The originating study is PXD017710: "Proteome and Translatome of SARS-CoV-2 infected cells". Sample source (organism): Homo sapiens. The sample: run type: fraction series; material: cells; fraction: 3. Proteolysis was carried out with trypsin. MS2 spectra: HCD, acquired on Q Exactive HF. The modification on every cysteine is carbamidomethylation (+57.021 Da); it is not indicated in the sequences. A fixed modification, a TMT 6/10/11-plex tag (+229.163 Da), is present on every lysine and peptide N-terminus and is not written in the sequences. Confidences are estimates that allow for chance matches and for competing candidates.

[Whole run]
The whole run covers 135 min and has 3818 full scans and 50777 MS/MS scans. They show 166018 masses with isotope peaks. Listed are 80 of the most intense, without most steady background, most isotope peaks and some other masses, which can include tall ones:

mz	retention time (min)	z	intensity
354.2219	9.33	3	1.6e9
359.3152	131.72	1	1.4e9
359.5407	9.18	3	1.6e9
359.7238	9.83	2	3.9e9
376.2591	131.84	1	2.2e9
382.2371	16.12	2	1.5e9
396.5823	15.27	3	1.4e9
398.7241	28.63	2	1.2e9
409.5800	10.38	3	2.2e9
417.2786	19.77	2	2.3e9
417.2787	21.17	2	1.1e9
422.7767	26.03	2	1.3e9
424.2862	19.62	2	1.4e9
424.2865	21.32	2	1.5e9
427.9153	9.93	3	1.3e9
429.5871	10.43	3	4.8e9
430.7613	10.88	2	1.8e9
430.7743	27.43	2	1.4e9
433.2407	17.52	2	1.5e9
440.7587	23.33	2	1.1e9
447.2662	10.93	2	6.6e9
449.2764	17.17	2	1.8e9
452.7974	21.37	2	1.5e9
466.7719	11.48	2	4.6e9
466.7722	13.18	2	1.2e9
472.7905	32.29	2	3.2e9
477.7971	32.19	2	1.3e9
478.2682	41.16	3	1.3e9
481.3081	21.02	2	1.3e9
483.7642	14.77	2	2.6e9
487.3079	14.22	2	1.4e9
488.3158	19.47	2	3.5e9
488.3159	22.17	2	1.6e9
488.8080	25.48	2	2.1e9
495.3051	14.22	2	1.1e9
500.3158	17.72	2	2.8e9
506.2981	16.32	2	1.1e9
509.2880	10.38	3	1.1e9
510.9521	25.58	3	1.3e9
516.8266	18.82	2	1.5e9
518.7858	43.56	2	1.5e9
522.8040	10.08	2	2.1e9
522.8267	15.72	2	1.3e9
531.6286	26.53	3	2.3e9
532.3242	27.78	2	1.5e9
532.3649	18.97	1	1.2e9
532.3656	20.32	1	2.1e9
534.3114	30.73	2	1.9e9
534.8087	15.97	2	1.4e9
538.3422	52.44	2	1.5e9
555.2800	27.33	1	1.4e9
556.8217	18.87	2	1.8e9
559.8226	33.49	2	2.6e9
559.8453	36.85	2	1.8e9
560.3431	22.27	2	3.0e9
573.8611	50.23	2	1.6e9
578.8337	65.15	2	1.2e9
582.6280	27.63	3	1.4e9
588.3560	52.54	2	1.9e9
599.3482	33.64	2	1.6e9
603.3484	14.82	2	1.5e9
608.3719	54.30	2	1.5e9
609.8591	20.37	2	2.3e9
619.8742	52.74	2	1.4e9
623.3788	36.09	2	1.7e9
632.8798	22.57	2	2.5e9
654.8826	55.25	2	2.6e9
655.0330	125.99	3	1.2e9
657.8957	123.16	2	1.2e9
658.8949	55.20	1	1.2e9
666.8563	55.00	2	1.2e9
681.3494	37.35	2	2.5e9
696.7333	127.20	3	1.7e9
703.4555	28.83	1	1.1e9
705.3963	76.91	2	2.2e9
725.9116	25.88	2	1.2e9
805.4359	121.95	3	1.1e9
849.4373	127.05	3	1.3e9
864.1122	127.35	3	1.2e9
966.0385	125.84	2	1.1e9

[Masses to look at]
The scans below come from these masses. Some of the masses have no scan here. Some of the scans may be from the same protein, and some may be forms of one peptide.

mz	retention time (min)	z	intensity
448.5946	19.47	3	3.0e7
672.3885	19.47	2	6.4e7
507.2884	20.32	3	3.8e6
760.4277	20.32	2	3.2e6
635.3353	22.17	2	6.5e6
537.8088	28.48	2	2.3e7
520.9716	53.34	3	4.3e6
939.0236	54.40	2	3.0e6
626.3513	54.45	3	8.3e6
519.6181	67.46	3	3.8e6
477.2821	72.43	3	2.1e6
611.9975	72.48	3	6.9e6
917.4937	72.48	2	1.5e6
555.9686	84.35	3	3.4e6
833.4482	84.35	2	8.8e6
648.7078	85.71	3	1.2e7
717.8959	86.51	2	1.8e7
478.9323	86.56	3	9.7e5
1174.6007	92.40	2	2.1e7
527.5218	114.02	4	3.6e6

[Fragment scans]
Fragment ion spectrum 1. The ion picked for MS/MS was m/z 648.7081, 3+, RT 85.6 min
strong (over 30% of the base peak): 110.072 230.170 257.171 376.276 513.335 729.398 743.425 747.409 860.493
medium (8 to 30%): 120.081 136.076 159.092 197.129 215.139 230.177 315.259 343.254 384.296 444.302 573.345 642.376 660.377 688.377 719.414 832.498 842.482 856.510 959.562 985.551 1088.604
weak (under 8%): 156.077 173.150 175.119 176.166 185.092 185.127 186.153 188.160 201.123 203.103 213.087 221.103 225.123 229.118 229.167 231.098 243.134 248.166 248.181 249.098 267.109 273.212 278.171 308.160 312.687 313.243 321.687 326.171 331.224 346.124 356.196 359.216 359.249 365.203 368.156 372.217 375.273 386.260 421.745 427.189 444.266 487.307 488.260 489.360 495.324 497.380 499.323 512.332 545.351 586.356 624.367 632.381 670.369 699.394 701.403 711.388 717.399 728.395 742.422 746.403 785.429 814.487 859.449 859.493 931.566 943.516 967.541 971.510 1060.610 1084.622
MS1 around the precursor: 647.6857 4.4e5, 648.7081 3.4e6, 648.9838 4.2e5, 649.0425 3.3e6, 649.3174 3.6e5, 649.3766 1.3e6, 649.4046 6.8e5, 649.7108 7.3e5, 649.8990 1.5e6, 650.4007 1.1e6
What it could be: {"ITESSLVEITEHK": "99%"}
Ion assignments:
ion	m/z
Imm-H	110.072
internal-IT-H2O	197.129
internal-SL	201.123
internal-TE-CO	203.103
internal-TE-H2O	213.087
internal-IT	215.139
internal-EI-H2O	225.123
internal-VE	229.118
tag ion	230.170
internal-TE	231.098
internal-EI	243.134
internal-EH-H2O	249.098
y2 2+	257.171
internal-EH	267.109
y3-H2O 2+	312.687
a1	315.259
b1	343.254
y1-NH3	359.249
internal-TEH	368.156
y4 2+	372.217
y1	376.276
b2	444.302
y2-H2O	495.324
y2	513.335
a3	545.351
b3	573.345
y3-H2O	624.367
a4	632.381
y3	642.376
b4	660.377
a5	719.414
b5-H2O	729.398
y4	743.425
b5	747.409
a6	832.498
b6-H2O	842.482
y5	856.510
b6	860.493
a7	931.566
b7	959.562
y6-H2O	967.541
y6	985.551
a8	1060.610
y7	1084.622
b8	1088.604

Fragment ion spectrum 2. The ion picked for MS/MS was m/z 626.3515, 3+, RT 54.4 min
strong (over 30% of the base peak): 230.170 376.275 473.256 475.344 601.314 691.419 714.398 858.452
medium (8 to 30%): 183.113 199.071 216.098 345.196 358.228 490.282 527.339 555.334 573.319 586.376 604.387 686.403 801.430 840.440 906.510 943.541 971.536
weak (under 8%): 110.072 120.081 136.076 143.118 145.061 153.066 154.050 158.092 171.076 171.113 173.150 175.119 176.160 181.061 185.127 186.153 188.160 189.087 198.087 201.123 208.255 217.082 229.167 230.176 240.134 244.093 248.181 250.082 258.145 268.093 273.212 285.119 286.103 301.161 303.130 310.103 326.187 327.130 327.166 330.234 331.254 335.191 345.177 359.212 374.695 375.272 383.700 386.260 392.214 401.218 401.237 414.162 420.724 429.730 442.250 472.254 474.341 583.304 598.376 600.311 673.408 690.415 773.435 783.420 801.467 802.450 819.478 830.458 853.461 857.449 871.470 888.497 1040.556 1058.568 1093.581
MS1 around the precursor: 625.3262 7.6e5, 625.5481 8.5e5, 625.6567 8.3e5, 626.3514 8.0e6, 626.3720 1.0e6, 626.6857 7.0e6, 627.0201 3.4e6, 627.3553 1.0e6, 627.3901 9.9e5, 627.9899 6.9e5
What it could be: {"QDQISGLSQSEVK": "99%"}
Ion assignments:
ion	m/z
internal-GL-CO	143.118
internal-SG	145.061
internal-GL	171.113
internal-IS-H2O	183.113
internal-SE-CO	189.087
internal-SQ-H2O	198.087
internal-SE-H2O	199.071
internal-IS	201.123
internal-SQ	216.098
internal-SE	217.082
tag ion	230.170
internal-ISG-H2O	240.134
internal-DQ	244.093
internal-ISG	258.145
internal-SQS-H2O	285.119
internal-SQS	303.130
a1	330.234
internal-SGLS	345.177
b1	358.228
y1	376.275
y5-H2O 2+	401.237
b2	473.256
y2	475.344
a3	573.319
b3-H2O	583.304
y3-H2O	586.376
b3	601.314
y3	604.387
y4-H2O	673.408
a4	686.403
y4	691.419
b4	714.398
a5	773.435
b5-H2O	783.420
b5	801.430
y5-H2O	801.467
y5-NH3	802.450
y5	819.478
a6	830.458
b6-H2O	840.440
b6	858.452
y6-H2O	888.497
y6	906.510
a7	943.541
b7	971.536
b8-H2O	1040.556
b8	1058.568

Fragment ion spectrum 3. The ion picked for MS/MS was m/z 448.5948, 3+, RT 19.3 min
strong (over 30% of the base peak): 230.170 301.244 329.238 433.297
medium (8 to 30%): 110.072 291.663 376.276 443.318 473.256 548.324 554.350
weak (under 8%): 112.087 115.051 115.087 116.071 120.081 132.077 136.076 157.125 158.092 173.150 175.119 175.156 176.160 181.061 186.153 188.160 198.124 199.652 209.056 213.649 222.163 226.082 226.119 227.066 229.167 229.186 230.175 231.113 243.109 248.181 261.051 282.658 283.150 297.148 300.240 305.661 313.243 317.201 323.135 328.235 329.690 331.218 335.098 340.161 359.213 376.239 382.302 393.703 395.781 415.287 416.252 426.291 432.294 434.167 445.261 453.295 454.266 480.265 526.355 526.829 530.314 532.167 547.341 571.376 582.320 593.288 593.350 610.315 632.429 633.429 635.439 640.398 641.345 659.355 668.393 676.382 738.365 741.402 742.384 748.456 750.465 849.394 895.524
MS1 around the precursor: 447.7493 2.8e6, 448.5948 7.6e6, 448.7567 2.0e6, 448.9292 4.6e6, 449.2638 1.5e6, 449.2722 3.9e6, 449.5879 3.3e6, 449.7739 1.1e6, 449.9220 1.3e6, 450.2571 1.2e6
What it could be: {"VPQNQN(deam)GK": "99%"}
Ion assignments:
ion	m/z
internal-PQ-CO	198.124
internal-PQ	226.119
tag ion	230.170
internal-QN	243.109
a1	301.244
b1	329.238
internal-PQN	340.161
y1	376.276
y2-H2O	415.287
b2	426.291
y2	433.297
a3	526.355
y3-H2O	530.314
y3	548.324
b3	554.350
a4	640.398
y4-NH3	659.355
b4	668.393
y4	676.382

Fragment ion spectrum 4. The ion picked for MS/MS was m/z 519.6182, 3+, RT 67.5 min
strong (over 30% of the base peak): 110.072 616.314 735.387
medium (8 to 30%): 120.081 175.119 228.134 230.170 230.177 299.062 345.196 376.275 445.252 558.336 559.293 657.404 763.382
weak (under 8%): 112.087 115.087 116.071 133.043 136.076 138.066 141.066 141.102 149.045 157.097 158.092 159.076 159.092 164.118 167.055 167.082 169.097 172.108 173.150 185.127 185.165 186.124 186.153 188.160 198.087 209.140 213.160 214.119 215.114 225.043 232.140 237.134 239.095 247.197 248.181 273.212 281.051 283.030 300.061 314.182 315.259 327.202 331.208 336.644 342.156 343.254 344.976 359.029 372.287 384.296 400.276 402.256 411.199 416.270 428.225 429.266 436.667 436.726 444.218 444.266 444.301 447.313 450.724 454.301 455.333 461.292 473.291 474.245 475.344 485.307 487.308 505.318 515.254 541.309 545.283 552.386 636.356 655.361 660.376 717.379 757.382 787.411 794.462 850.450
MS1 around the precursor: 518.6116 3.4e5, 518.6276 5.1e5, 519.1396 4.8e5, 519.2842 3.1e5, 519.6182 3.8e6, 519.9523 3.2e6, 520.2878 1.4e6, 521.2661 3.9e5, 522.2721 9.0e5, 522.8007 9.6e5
What it could be: {"DVDGFHVINVGR": "99%"}
Ion assignments:
ion	m/z
Imm-H	110.072
Imm-R-NH3	112.087
Imm-F	120.081
internal-VG	157.097
y1-NH3	158.092
y1	175.119
internal-VI-CO	185.165
internal-NV-CO	186.124
internal-HV-CO	209.140
internal-VI	213.160
internal-NV	214.119
y2-NH3	215.114
internal-IN	228.134
tag ion	230.170
y2	232.140
internal-HV	237.134
y3-NH3	314.182
internal-VIN	327.202
y3	331.208
internal-GFH	342.156
b1	345.196
a2	416.270
y4-NH3	428.225
b2	444.266
y4	445.252
b6 2+	450.724
y5-NH3	541.309
y5	558.336
b3	559.293
b4	616.314
y6	657.404
a5	735.387
b5	763.382
y7	794.462

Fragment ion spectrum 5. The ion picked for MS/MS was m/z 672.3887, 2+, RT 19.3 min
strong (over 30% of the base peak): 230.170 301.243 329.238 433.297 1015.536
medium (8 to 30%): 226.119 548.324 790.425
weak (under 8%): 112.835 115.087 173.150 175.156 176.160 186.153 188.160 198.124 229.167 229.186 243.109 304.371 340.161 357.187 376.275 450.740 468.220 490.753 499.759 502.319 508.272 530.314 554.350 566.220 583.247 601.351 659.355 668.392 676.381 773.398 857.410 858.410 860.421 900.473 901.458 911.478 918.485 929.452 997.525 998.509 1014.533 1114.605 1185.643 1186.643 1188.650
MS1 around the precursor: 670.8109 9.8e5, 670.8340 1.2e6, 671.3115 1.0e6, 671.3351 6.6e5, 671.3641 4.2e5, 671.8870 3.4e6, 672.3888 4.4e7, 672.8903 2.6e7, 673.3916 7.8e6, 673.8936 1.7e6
Same neutral mass as scan 3, in a different charge state and at about the same time. The peaks in common include scan 3's b1, b3, b4, y1, y2, y3 and y4.
What it could be: {"VPQNQN(deam)GK": "99%"}
Ion assignments:
ion	m/z
internal-PQ-CO	198.124
internal-PQ	226.119
tag ion	230.170
internal-QN	243.109
a1	301.243
b1	329.238
internal-PQN	340.161
y1	376.275
y2	433.297
internal-PQNQ	468.220
y7-NH3 2+	499.759
y7 2+	508.272
y3-H2O	530.314
y3	548.324
b3	554.350
internal-PQNQN(deam)	583.247
y4-NH3	659.355
b4	668.392
y4	676.381
y5-NH3	773.398
y5	790.425
y6-NH3	901.458
b6	911.478
y6	918.485
y7-NH3	998.509
y7	1015.536

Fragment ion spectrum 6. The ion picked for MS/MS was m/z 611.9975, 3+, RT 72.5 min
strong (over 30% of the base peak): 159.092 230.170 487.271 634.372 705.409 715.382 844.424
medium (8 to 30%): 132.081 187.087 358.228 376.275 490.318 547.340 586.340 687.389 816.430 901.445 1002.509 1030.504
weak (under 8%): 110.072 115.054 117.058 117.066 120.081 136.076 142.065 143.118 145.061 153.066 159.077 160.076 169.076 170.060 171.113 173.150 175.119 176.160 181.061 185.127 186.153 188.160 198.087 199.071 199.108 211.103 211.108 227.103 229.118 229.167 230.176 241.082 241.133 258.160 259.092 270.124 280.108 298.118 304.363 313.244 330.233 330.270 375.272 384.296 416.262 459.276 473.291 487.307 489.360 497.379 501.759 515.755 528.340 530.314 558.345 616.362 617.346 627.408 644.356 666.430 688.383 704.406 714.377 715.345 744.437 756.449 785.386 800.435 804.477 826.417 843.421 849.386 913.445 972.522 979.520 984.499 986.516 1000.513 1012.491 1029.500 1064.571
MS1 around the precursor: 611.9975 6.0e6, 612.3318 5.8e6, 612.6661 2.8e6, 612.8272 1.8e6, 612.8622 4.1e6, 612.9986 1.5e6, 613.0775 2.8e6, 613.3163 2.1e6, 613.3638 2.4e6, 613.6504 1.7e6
What it could be: {"QEVEEWVASGNK": "99%"}
Ion assignments:
ion	m/z
internal-SG-CO	117.066
internal-VA-CO	143.118
internal-SG	145.061
internal-AS	159.077
Imm-W	159.092
internal-VA	171.113
internal-EV-H2O	211.108
internal-EV	229.118
tag ion	230.170
internal-EE-H2O	241.082
internal-EE	259.092
a1	330.233
b1	358.228
y1	376.275
a2	459.276
y2-NH3	473.291
b2	487.271
y2	490.318
y3-NH3	530.314
y3	547.340
a3	558.345
b3	586.340
y4-H2O	616.362
y4-NH3	617.346
y4	634.372
a4	687.389
y5-NH3	688.383
y5	705.409
b4	715.382
y6	804.477
a5	816.430
b5-H2O	826.417
b5	844.424
a6	1002.509
b6-H2O	1012.491
b6	1030.504

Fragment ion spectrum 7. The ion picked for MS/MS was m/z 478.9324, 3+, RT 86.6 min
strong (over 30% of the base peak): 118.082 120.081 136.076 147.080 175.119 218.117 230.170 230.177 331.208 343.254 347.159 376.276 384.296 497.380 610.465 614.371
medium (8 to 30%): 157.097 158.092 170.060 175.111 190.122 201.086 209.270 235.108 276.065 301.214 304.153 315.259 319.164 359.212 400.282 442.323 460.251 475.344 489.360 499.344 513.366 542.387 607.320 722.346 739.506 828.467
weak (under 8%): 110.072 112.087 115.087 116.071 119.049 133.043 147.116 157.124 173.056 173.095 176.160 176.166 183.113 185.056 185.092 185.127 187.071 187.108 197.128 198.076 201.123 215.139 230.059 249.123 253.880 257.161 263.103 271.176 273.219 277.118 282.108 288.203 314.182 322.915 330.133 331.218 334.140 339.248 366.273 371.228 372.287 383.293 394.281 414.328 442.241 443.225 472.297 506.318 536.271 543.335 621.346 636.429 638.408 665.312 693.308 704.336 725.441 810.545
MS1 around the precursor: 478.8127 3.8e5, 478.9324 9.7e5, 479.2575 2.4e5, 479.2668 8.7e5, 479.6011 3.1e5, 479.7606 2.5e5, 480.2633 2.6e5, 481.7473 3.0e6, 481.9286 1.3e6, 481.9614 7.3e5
What it could be: {"LVGDVDFEGVR": "99%"}
Ion assignments:
ion	m/z
Imm-R-NH3	112.087
Imm-F	120.081
y1-NH3	158.092
y1	175.119
tag ion	230.170
y2-NH3	257.161
y3-NH3	314.182
a1	315.259
y3	331.208
internal-FEG	334.140
b1	343.254
a2	414.328
y4-H2O	442.241
b2	442.323
y4-NH3	443.225
y4	460.251
b3	499.344
y5	607.320
b4	614.371
y6-H2O	704.336
y6	722.346
b6	828.467

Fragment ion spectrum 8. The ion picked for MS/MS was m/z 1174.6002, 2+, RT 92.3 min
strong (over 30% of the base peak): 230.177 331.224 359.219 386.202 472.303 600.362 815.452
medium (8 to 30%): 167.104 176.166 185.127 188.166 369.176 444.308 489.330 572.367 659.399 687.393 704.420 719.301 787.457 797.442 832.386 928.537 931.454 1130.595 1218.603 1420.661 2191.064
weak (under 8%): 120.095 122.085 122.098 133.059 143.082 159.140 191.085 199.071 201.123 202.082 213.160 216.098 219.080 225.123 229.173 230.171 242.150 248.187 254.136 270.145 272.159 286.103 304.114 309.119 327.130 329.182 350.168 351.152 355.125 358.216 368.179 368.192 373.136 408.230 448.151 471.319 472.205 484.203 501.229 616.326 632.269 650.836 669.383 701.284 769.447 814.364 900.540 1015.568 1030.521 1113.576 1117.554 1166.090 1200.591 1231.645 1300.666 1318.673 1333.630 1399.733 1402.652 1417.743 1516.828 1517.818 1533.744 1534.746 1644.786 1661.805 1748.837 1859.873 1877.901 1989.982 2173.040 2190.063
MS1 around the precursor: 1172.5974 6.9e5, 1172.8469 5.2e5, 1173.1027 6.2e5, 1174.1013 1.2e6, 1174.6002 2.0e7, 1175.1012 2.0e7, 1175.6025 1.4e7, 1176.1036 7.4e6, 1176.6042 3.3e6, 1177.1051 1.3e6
What it could be: no peptide assigned

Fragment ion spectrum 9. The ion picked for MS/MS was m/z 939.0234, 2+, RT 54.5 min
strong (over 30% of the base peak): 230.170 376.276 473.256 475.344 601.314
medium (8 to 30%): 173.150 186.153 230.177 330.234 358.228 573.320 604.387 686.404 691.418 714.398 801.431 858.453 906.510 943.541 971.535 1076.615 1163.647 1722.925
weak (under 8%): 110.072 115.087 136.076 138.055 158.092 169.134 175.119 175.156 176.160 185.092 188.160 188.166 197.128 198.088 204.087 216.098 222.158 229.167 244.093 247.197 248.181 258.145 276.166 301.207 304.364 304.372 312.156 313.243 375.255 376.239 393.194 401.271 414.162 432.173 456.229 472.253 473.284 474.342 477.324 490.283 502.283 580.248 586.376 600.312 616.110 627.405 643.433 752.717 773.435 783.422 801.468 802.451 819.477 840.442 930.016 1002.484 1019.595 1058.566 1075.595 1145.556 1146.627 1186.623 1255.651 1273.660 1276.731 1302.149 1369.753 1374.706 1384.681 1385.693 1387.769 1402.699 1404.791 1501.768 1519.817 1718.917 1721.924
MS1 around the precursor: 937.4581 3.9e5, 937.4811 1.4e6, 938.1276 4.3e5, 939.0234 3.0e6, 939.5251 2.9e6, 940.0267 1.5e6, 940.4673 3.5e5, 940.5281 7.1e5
Same neutral mass as scan 2, at another charge and at about the same time. The peaks in common include scan 2's b7, b8, y1, y2, y3, y4, y5 and y6.
What it could be: {"QDQISGLSQSEVK": "99%"}
Ion assignments:
ion	m/z
internal-SQ-H2O	198.088
internal-SQ	216.098
tag ion	230.170
internal-DQ	244.093
internal-ISG	258.145
a1	330.234
b1	358.228
y1	376.276
internal-SQSE	432.173
b2-NH3	456.229
b2	473.256
y2	475.344
a3	573.320
y3-H2O	586.376
b3	601.314
y3	604.387
a4	686.404
y4	691.418
b4	714.398
a5	773.435
b5-H2O	783.422
b5	801.431
y5-H2O	801.468
y5-NH3	802.451
y5	819.477
b6-H2O	840.442
b6	858.453
y6	906.510
p-H2O 2+	930.016
a7	943.541
b7	971.535
y7	1019.595
b8	1058.566
y8	1076.615
y9-NH3	1146.627
y9	1163.647
b9	1186.623
b10-H2O	1255.651
b10	1273.660
y10	1276.731
a11	1374.706
b11-H2O	1384.681
b11-H2O 13C	1385.693
y11-NH3	1387.769
b11	1402.699
y11	1404.791
b12	1501.768
y12	1519.817

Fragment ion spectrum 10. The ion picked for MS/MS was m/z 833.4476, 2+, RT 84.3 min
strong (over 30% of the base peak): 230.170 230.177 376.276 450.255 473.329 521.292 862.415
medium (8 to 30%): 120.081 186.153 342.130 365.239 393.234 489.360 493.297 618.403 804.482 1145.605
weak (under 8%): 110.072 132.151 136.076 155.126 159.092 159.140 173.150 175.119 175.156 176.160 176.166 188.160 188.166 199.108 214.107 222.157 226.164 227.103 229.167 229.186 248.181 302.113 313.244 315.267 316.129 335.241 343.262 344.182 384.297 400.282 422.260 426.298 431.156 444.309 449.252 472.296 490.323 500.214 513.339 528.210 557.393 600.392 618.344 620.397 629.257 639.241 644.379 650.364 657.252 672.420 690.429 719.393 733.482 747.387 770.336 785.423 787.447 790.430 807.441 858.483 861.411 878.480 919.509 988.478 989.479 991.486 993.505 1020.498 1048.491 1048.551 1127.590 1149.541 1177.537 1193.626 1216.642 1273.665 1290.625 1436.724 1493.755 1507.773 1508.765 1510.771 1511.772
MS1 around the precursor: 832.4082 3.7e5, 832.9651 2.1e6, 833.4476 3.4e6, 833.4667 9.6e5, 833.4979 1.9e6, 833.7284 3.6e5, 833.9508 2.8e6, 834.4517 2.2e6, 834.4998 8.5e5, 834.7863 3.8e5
What it could be: {"YGAPEDWELK": "99%"}
Ion assignments:
ion	m/z
Imm-Y	136.076
Imm-W	159.092
internal-PE-CO	199.108
internal-PE	227.103
tag ion	230.170
internal-DW	302.113
internal-WE	316.129
internal-PED	342.130
a1	365.239
y1	376.276
b1	393.234
a2	422.260
internal-EDW	431.156
b2	450.255
y2	489.360
a3	493.297
b3	521.292
internal-PEDW	528.210
y3-H2O	600.392
b4	618.344
y3	618.403
internal-PEDWE	657.252
a5	719.393
b5	747.387
internal-PEDWEL	770.336
y4	804.482
b6	862.415
y5	919.509
a7	1020.498
b7	1048.491
y6	1048.551
y7-H2O	1127.590
y7	1145.605
a8	1149.541
b8	1177.537
y8	1216.642
y9	1273.665
b9	1290.625

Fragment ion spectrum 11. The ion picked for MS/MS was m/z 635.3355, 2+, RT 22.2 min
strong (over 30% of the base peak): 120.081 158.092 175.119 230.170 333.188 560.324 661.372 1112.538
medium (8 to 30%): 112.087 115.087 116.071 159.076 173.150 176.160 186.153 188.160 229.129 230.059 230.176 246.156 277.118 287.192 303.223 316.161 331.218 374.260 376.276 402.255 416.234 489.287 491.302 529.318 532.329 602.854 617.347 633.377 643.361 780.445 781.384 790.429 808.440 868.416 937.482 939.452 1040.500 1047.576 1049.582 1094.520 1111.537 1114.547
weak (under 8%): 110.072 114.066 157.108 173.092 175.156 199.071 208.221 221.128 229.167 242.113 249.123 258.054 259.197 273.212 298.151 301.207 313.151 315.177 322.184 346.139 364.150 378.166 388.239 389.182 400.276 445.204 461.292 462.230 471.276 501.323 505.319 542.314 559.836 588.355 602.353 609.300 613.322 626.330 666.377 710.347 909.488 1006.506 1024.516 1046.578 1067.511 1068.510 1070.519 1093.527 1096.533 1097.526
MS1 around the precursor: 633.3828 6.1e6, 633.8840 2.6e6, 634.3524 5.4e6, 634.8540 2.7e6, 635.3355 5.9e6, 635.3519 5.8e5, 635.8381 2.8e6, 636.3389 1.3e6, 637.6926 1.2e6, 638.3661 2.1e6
What it could be: {"TASATFESAR": "99%"}
Ion assignments:
ion	m/z
Imm-R-NH3	112.087
Imm-F	120.081
y1-H2O	157.108
y1-NH3	158.092
internal-AS	159.076
internal-AT	173.092
y1	175.119
internal-TF-CO	221.128
y2-NH3	229.129
tag ion	230.170
y2	246.156
internal-TF	249.123
internal-FE	277.118
a1	303.223
y3-H2O	315.177
y3-NH3	316.161
b1	331.218
y3	333.188
internal-FES-H2O	346.139
internal-FES	364.150
a2	374.260
internal-TFE	378.166
b2	402.255
y4-NH3	445.204
a3	461.292
y4	462.230
b3-H2O	471.276
b3	489.287
a4	532.329
b4-H2O	542.314
b4	560.324
y5	609.300
p-H2O 2+	626.330
a5	633.377
b5-H2O	643.361
b5	661.372
y6	710.347
a6	780.445
y7	781.384
b6-H2O	790.429
b6	808.440
y8	868.416
a7	909.488
b7	937.482
y9	939.452
b8-H2O	1006.506
b8	1024.516

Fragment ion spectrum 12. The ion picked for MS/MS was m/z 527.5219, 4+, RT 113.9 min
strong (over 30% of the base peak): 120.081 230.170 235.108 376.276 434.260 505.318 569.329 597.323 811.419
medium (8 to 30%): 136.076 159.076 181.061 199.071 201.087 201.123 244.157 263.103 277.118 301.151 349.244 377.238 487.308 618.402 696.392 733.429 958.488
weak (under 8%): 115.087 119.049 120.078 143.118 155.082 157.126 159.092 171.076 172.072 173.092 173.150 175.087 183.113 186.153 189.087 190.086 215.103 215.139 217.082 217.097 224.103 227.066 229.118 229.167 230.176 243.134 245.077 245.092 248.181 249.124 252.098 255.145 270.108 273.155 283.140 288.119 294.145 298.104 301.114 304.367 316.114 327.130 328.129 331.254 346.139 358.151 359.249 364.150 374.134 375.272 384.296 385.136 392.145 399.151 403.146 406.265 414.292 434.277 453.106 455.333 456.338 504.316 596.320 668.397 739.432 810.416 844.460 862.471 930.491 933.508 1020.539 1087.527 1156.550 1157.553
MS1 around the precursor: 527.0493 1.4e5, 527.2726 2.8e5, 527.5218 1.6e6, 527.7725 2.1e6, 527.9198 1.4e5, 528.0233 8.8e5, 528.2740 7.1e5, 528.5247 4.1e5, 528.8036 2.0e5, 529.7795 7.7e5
What it could be: {"FGYVDFESAEDLEK": "99%"}
Ion assignments:
ion	m/z
Imm-F	120.081
Imm-Y	136.076
internal-SA	159.076
internal-AE-CO	173.092
internal-ES-CO	189.087
internal-ES-H2O	199.071
internal-AE	201.087
internal-DL-CO	201.123
internal-VD	215.103
internal-LE-CO	215.139
internal-ES	217.082
internal-ED-H2O	227.066
internal-DL	229.118
tag ion	230.170
internal-DF-CO	235.108
internal-LE	243.134
y2-H2O 2+	244.157
internal-ED	245.077
internal-FE-CO	249.124
internal-DF	263.103
internal-ESA-H2O	270.108
internal-FE	277.118
internal-ESA	288.119
internal-AED-H2O	298.104
internal-AED	316.114
internal-FES-H2O	346.139
a1	349.244
y1-NH3	359.249
internal-FES	364.150
internal-DFE-H2O	374.134
y1	376.276
b1	377.238
internal-DFE	392.145
internal-SAED	403.146
a2	406.265
b2	434.260
y2-H2O	487.308
y2	505.318
a3	569.329
b3	597.323
y3	618.402
a4	668.397
b4	696.392
y4	733.429
b5	811.419
y5-H2O	844.460
y5	862.471
a6	930.491
y6	933.508
b6	958.488
y7	1020.539
b7	1087.527
b8-H2O	1156.550
b8-H2O 13C	1157.553

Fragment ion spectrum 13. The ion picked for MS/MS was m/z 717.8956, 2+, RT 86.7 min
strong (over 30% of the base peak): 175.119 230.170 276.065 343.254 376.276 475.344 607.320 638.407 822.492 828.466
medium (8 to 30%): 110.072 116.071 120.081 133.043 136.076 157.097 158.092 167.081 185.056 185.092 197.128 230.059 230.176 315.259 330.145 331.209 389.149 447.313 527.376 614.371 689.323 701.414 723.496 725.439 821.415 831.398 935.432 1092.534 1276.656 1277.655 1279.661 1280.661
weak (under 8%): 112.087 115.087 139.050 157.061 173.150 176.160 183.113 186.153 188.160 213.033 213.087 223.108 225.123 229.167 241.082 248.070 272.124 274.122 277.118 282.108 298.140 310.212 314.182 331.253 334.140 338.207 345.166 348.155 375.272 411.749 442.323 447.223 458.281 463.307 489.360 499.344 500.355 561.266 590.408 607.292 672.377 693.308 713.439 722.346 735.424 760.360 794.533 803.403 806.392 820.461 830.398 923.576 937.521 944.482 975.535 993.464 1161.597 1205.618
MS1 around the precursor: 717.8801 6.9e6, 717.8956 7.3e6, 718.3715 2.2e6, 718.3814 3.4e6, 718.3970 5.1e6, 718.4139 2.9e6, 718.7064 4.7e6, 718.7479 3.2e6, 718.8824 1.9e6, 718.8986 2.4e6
The same neutral mass as scan 7, at another charge and at about the same time. Shared peaks include that scan's b2, b3, b4, b6, y1, y3, y5 and y6.
What it could be: {"LVGDVDFEGVR": "99%"}
Ion assignments:
ion	m/z
Imm-R-NH3	112.087
Imm-F	120.081
y1-NH3	158.092
y1	175.119
tag ion	230.170
internal-VGD	272.124
y3-NH3	314.182
a1	315.259
y3	331.209
internal-FEG	334.140
b1	343.254
b2	442.323
b3	499.344
y5	607.320
b4	614.371
b5	713.439
y6	722.346
y7-H2O	803.403
y7	821.415
b6	828.466
b7	975.535
y9	993.464
y10	1092.534
b9	1161.597
Probably mixed in: CGNQAAIM(ox)ELDDTLK [z=3] - y1 376.276, b2 447.223, y2 489.360, b3 561.266, y3 590.408, b4 689.323, b5 760.360, y5 820.461, b6 831.398, b7 944.482

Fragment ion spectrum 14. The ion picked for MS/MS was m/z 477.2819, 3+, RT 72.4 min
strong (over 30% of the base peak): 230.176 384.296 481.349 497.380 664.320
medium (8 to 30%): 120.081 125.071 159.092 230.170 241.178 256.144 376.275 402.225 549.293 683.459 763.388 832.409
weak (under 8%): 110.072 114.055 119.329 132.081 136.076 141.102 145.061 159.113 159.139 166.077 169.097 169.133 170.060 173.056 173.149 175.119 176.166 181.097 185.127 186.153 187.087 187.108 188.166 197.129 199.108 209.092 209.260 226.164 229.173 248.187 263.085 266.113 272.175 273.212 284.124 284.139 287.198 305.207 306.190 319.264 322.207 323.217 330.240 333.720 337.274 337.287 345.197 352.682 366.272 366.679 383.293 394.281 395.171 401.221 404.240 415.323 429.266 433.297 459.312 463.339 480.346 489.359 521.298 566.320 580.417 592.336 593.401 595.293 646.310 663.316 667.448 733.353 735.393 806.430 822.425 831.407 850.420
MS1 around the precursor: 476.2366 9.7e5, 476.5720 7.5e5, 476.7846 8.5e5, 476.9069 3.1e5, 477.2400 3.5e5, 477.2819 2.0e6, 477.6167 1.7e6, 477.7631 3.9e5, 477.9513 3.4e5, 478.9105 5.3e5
What it could be: no reliable match

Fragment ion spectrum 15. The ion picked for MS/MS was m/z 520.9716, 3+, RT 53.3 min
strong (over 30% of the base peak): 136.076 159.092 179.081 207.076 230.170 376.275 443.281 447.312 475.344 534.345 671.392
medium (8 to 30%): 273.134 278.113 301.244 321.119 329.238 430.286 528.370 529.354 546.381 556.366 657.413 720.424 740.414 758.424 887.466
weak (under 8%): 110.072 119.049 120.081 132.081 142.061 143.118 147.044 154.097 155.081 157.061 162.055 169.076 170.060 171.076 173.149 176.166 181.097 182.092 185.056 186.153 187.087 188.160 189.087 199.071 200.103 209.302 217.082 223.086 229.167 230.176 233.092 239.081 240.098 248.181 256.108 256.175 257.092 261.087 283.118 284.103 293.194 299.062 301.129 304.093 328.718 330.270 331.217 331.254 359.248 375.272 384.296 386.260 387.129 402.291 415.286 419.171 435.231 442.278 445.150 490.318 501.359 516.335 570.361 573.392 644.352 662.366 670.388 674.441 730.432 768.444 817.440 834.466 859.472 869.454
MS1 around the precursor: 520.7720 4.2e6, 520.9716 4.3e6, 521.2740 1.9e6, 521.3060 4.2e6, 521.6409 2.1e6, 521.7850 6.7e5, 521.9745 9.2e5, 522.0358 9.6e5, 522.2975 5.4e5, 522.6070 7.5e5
What it could be: {"VNLDSEQAVK": "99%"}
Ion assignments:
ion	m/z
tag ion	230.170
a1	301.244
b1	329.238
y1-NH3	359.248
y1	376.275
a2	415.286
b2	443.281
y2	475.344
a3	528.370
y3-NH3	529.354
y3	546.381
b3	556.366
y4-NH3	657.413
b4	671.392
y4	674.441
a5	730.432
b5-H2O	740.414
b5	758.424
a6	859.472
b6-H2O	869.454
b6	887.466

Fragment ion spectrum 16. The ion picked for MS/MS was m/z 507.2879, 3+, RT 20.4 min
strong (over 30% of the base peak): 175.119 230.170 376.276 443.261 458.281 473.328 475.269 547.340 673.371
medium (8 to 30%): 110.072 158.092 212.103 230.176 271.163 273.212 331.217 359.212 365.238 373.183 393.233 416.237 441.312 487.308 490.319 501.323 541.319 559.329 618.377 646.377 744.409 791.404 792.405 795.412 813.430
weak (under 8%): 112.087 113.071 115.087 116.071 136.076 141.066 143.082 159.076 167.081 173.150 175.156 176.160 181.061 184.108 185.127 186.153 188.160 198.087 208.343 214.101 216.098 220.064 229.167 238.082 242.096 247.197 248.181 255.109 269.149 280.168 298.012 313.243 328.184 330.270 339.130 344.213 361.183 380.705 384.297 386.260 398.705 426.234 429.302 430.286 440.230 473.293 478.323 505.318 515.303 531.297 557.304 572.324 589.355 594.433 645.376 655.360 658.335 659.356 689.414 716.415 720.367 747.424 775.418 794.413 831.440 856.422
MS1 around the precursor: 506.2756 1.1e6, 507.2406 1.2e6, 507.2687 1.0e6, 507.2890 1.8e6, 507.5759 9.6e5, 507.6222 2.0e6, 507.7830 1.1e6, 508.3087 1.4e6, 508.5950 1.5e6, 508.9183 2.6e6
What it could be: {"EVTNASAAGNK": "99%"}
Ion assignments:
ion	m/z
tag ion	230.170
a1	331.217
b1	359.212
y1	376.276
a2	430.286
b2	458.281
y2-NH3	473.293
y2	490.319
b3-H2O	541.319
y3	547.340
b3	559.329
y10-H2O 2+	572.324
y4	618.377
a4	645.376
b4-H2O	655.360
b4	673.371
y5	689.414
a5	716.415
b5	744.409
b6-H2O	813.430
b6	831.440

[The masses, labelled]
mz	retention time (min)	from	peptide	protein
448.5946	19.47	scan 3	VPQNQN(deam)GK	NCL
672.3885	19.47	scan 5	VPQNQN(deam)GK	NCL
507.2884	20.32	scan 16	EVTNASAAGNK	POLD3
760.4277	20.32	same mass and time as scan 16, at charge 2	EVTNASAAGNK	POLD3
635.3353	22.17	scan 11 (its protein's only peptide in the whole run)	TASATFESAR	SLC39A11 (rests on one peptide)
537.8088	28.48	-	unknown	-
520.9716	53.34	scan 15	VNLDSEQAVK	POLD3
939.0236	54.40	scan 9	QDQISGLSQSEVK	SCAF11
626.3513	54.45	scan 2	QDQISGLSQSEVK	SCAF11
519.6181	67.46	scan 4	DVDGFHVINVGR	MTHFD2
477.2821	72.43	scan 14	unknown	-
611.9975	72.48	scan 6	QEVEEWVASGNK	MTHFD2
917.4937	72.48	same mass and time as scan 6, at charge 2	QEVEEWVASGNK	MTHFD2
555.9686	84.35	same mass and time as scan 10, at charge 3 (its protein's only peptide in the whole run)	YGAPEDWELK	TBCE (rests on one peptide)
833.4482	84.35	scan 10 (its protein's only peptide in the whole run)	YGAPEDWELK	TBCE (rests on one peptide)
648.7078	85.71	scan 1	ITESSLVEITEHK	SCAF11
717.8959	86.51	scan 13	LVGDVDFEGVR	MTHFD2
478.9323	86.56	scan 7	LVGDVDFEGVR	MTHFD2
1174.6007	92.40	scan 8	unknown	-
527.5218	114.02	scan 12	FGYVDFESAEDLEK	NCL

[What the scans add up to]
- Scans 1, 2 and 9: 2 peptides of Protein SCAF11 (SCAF11, Q99590). These scans cover residues 526-538 and 584-596 of its 1463 residues.
- Scans 3, 5 and 12: 2 peptides of Nucleolin (NCL, P19338). These scans cover residues 349-362 and 514-521 of its 710 residues.
- Scans 4, 6, 7 and 13: 3 peptides of Bifunctional methylenetetrahydrofolate dehydrogenase/cyclohydrolase, mitochondrial (MTHFD2, P13995). These scans cover residues 55-66, 153-164 and 289-299 of its 350 residues.
- Scans 15 and 16: 2 peptides of DNA polymerase delta subunit 3 (POLD3, Q15054). These scans cover residues 217-227 and 249-258 of its 466 residues.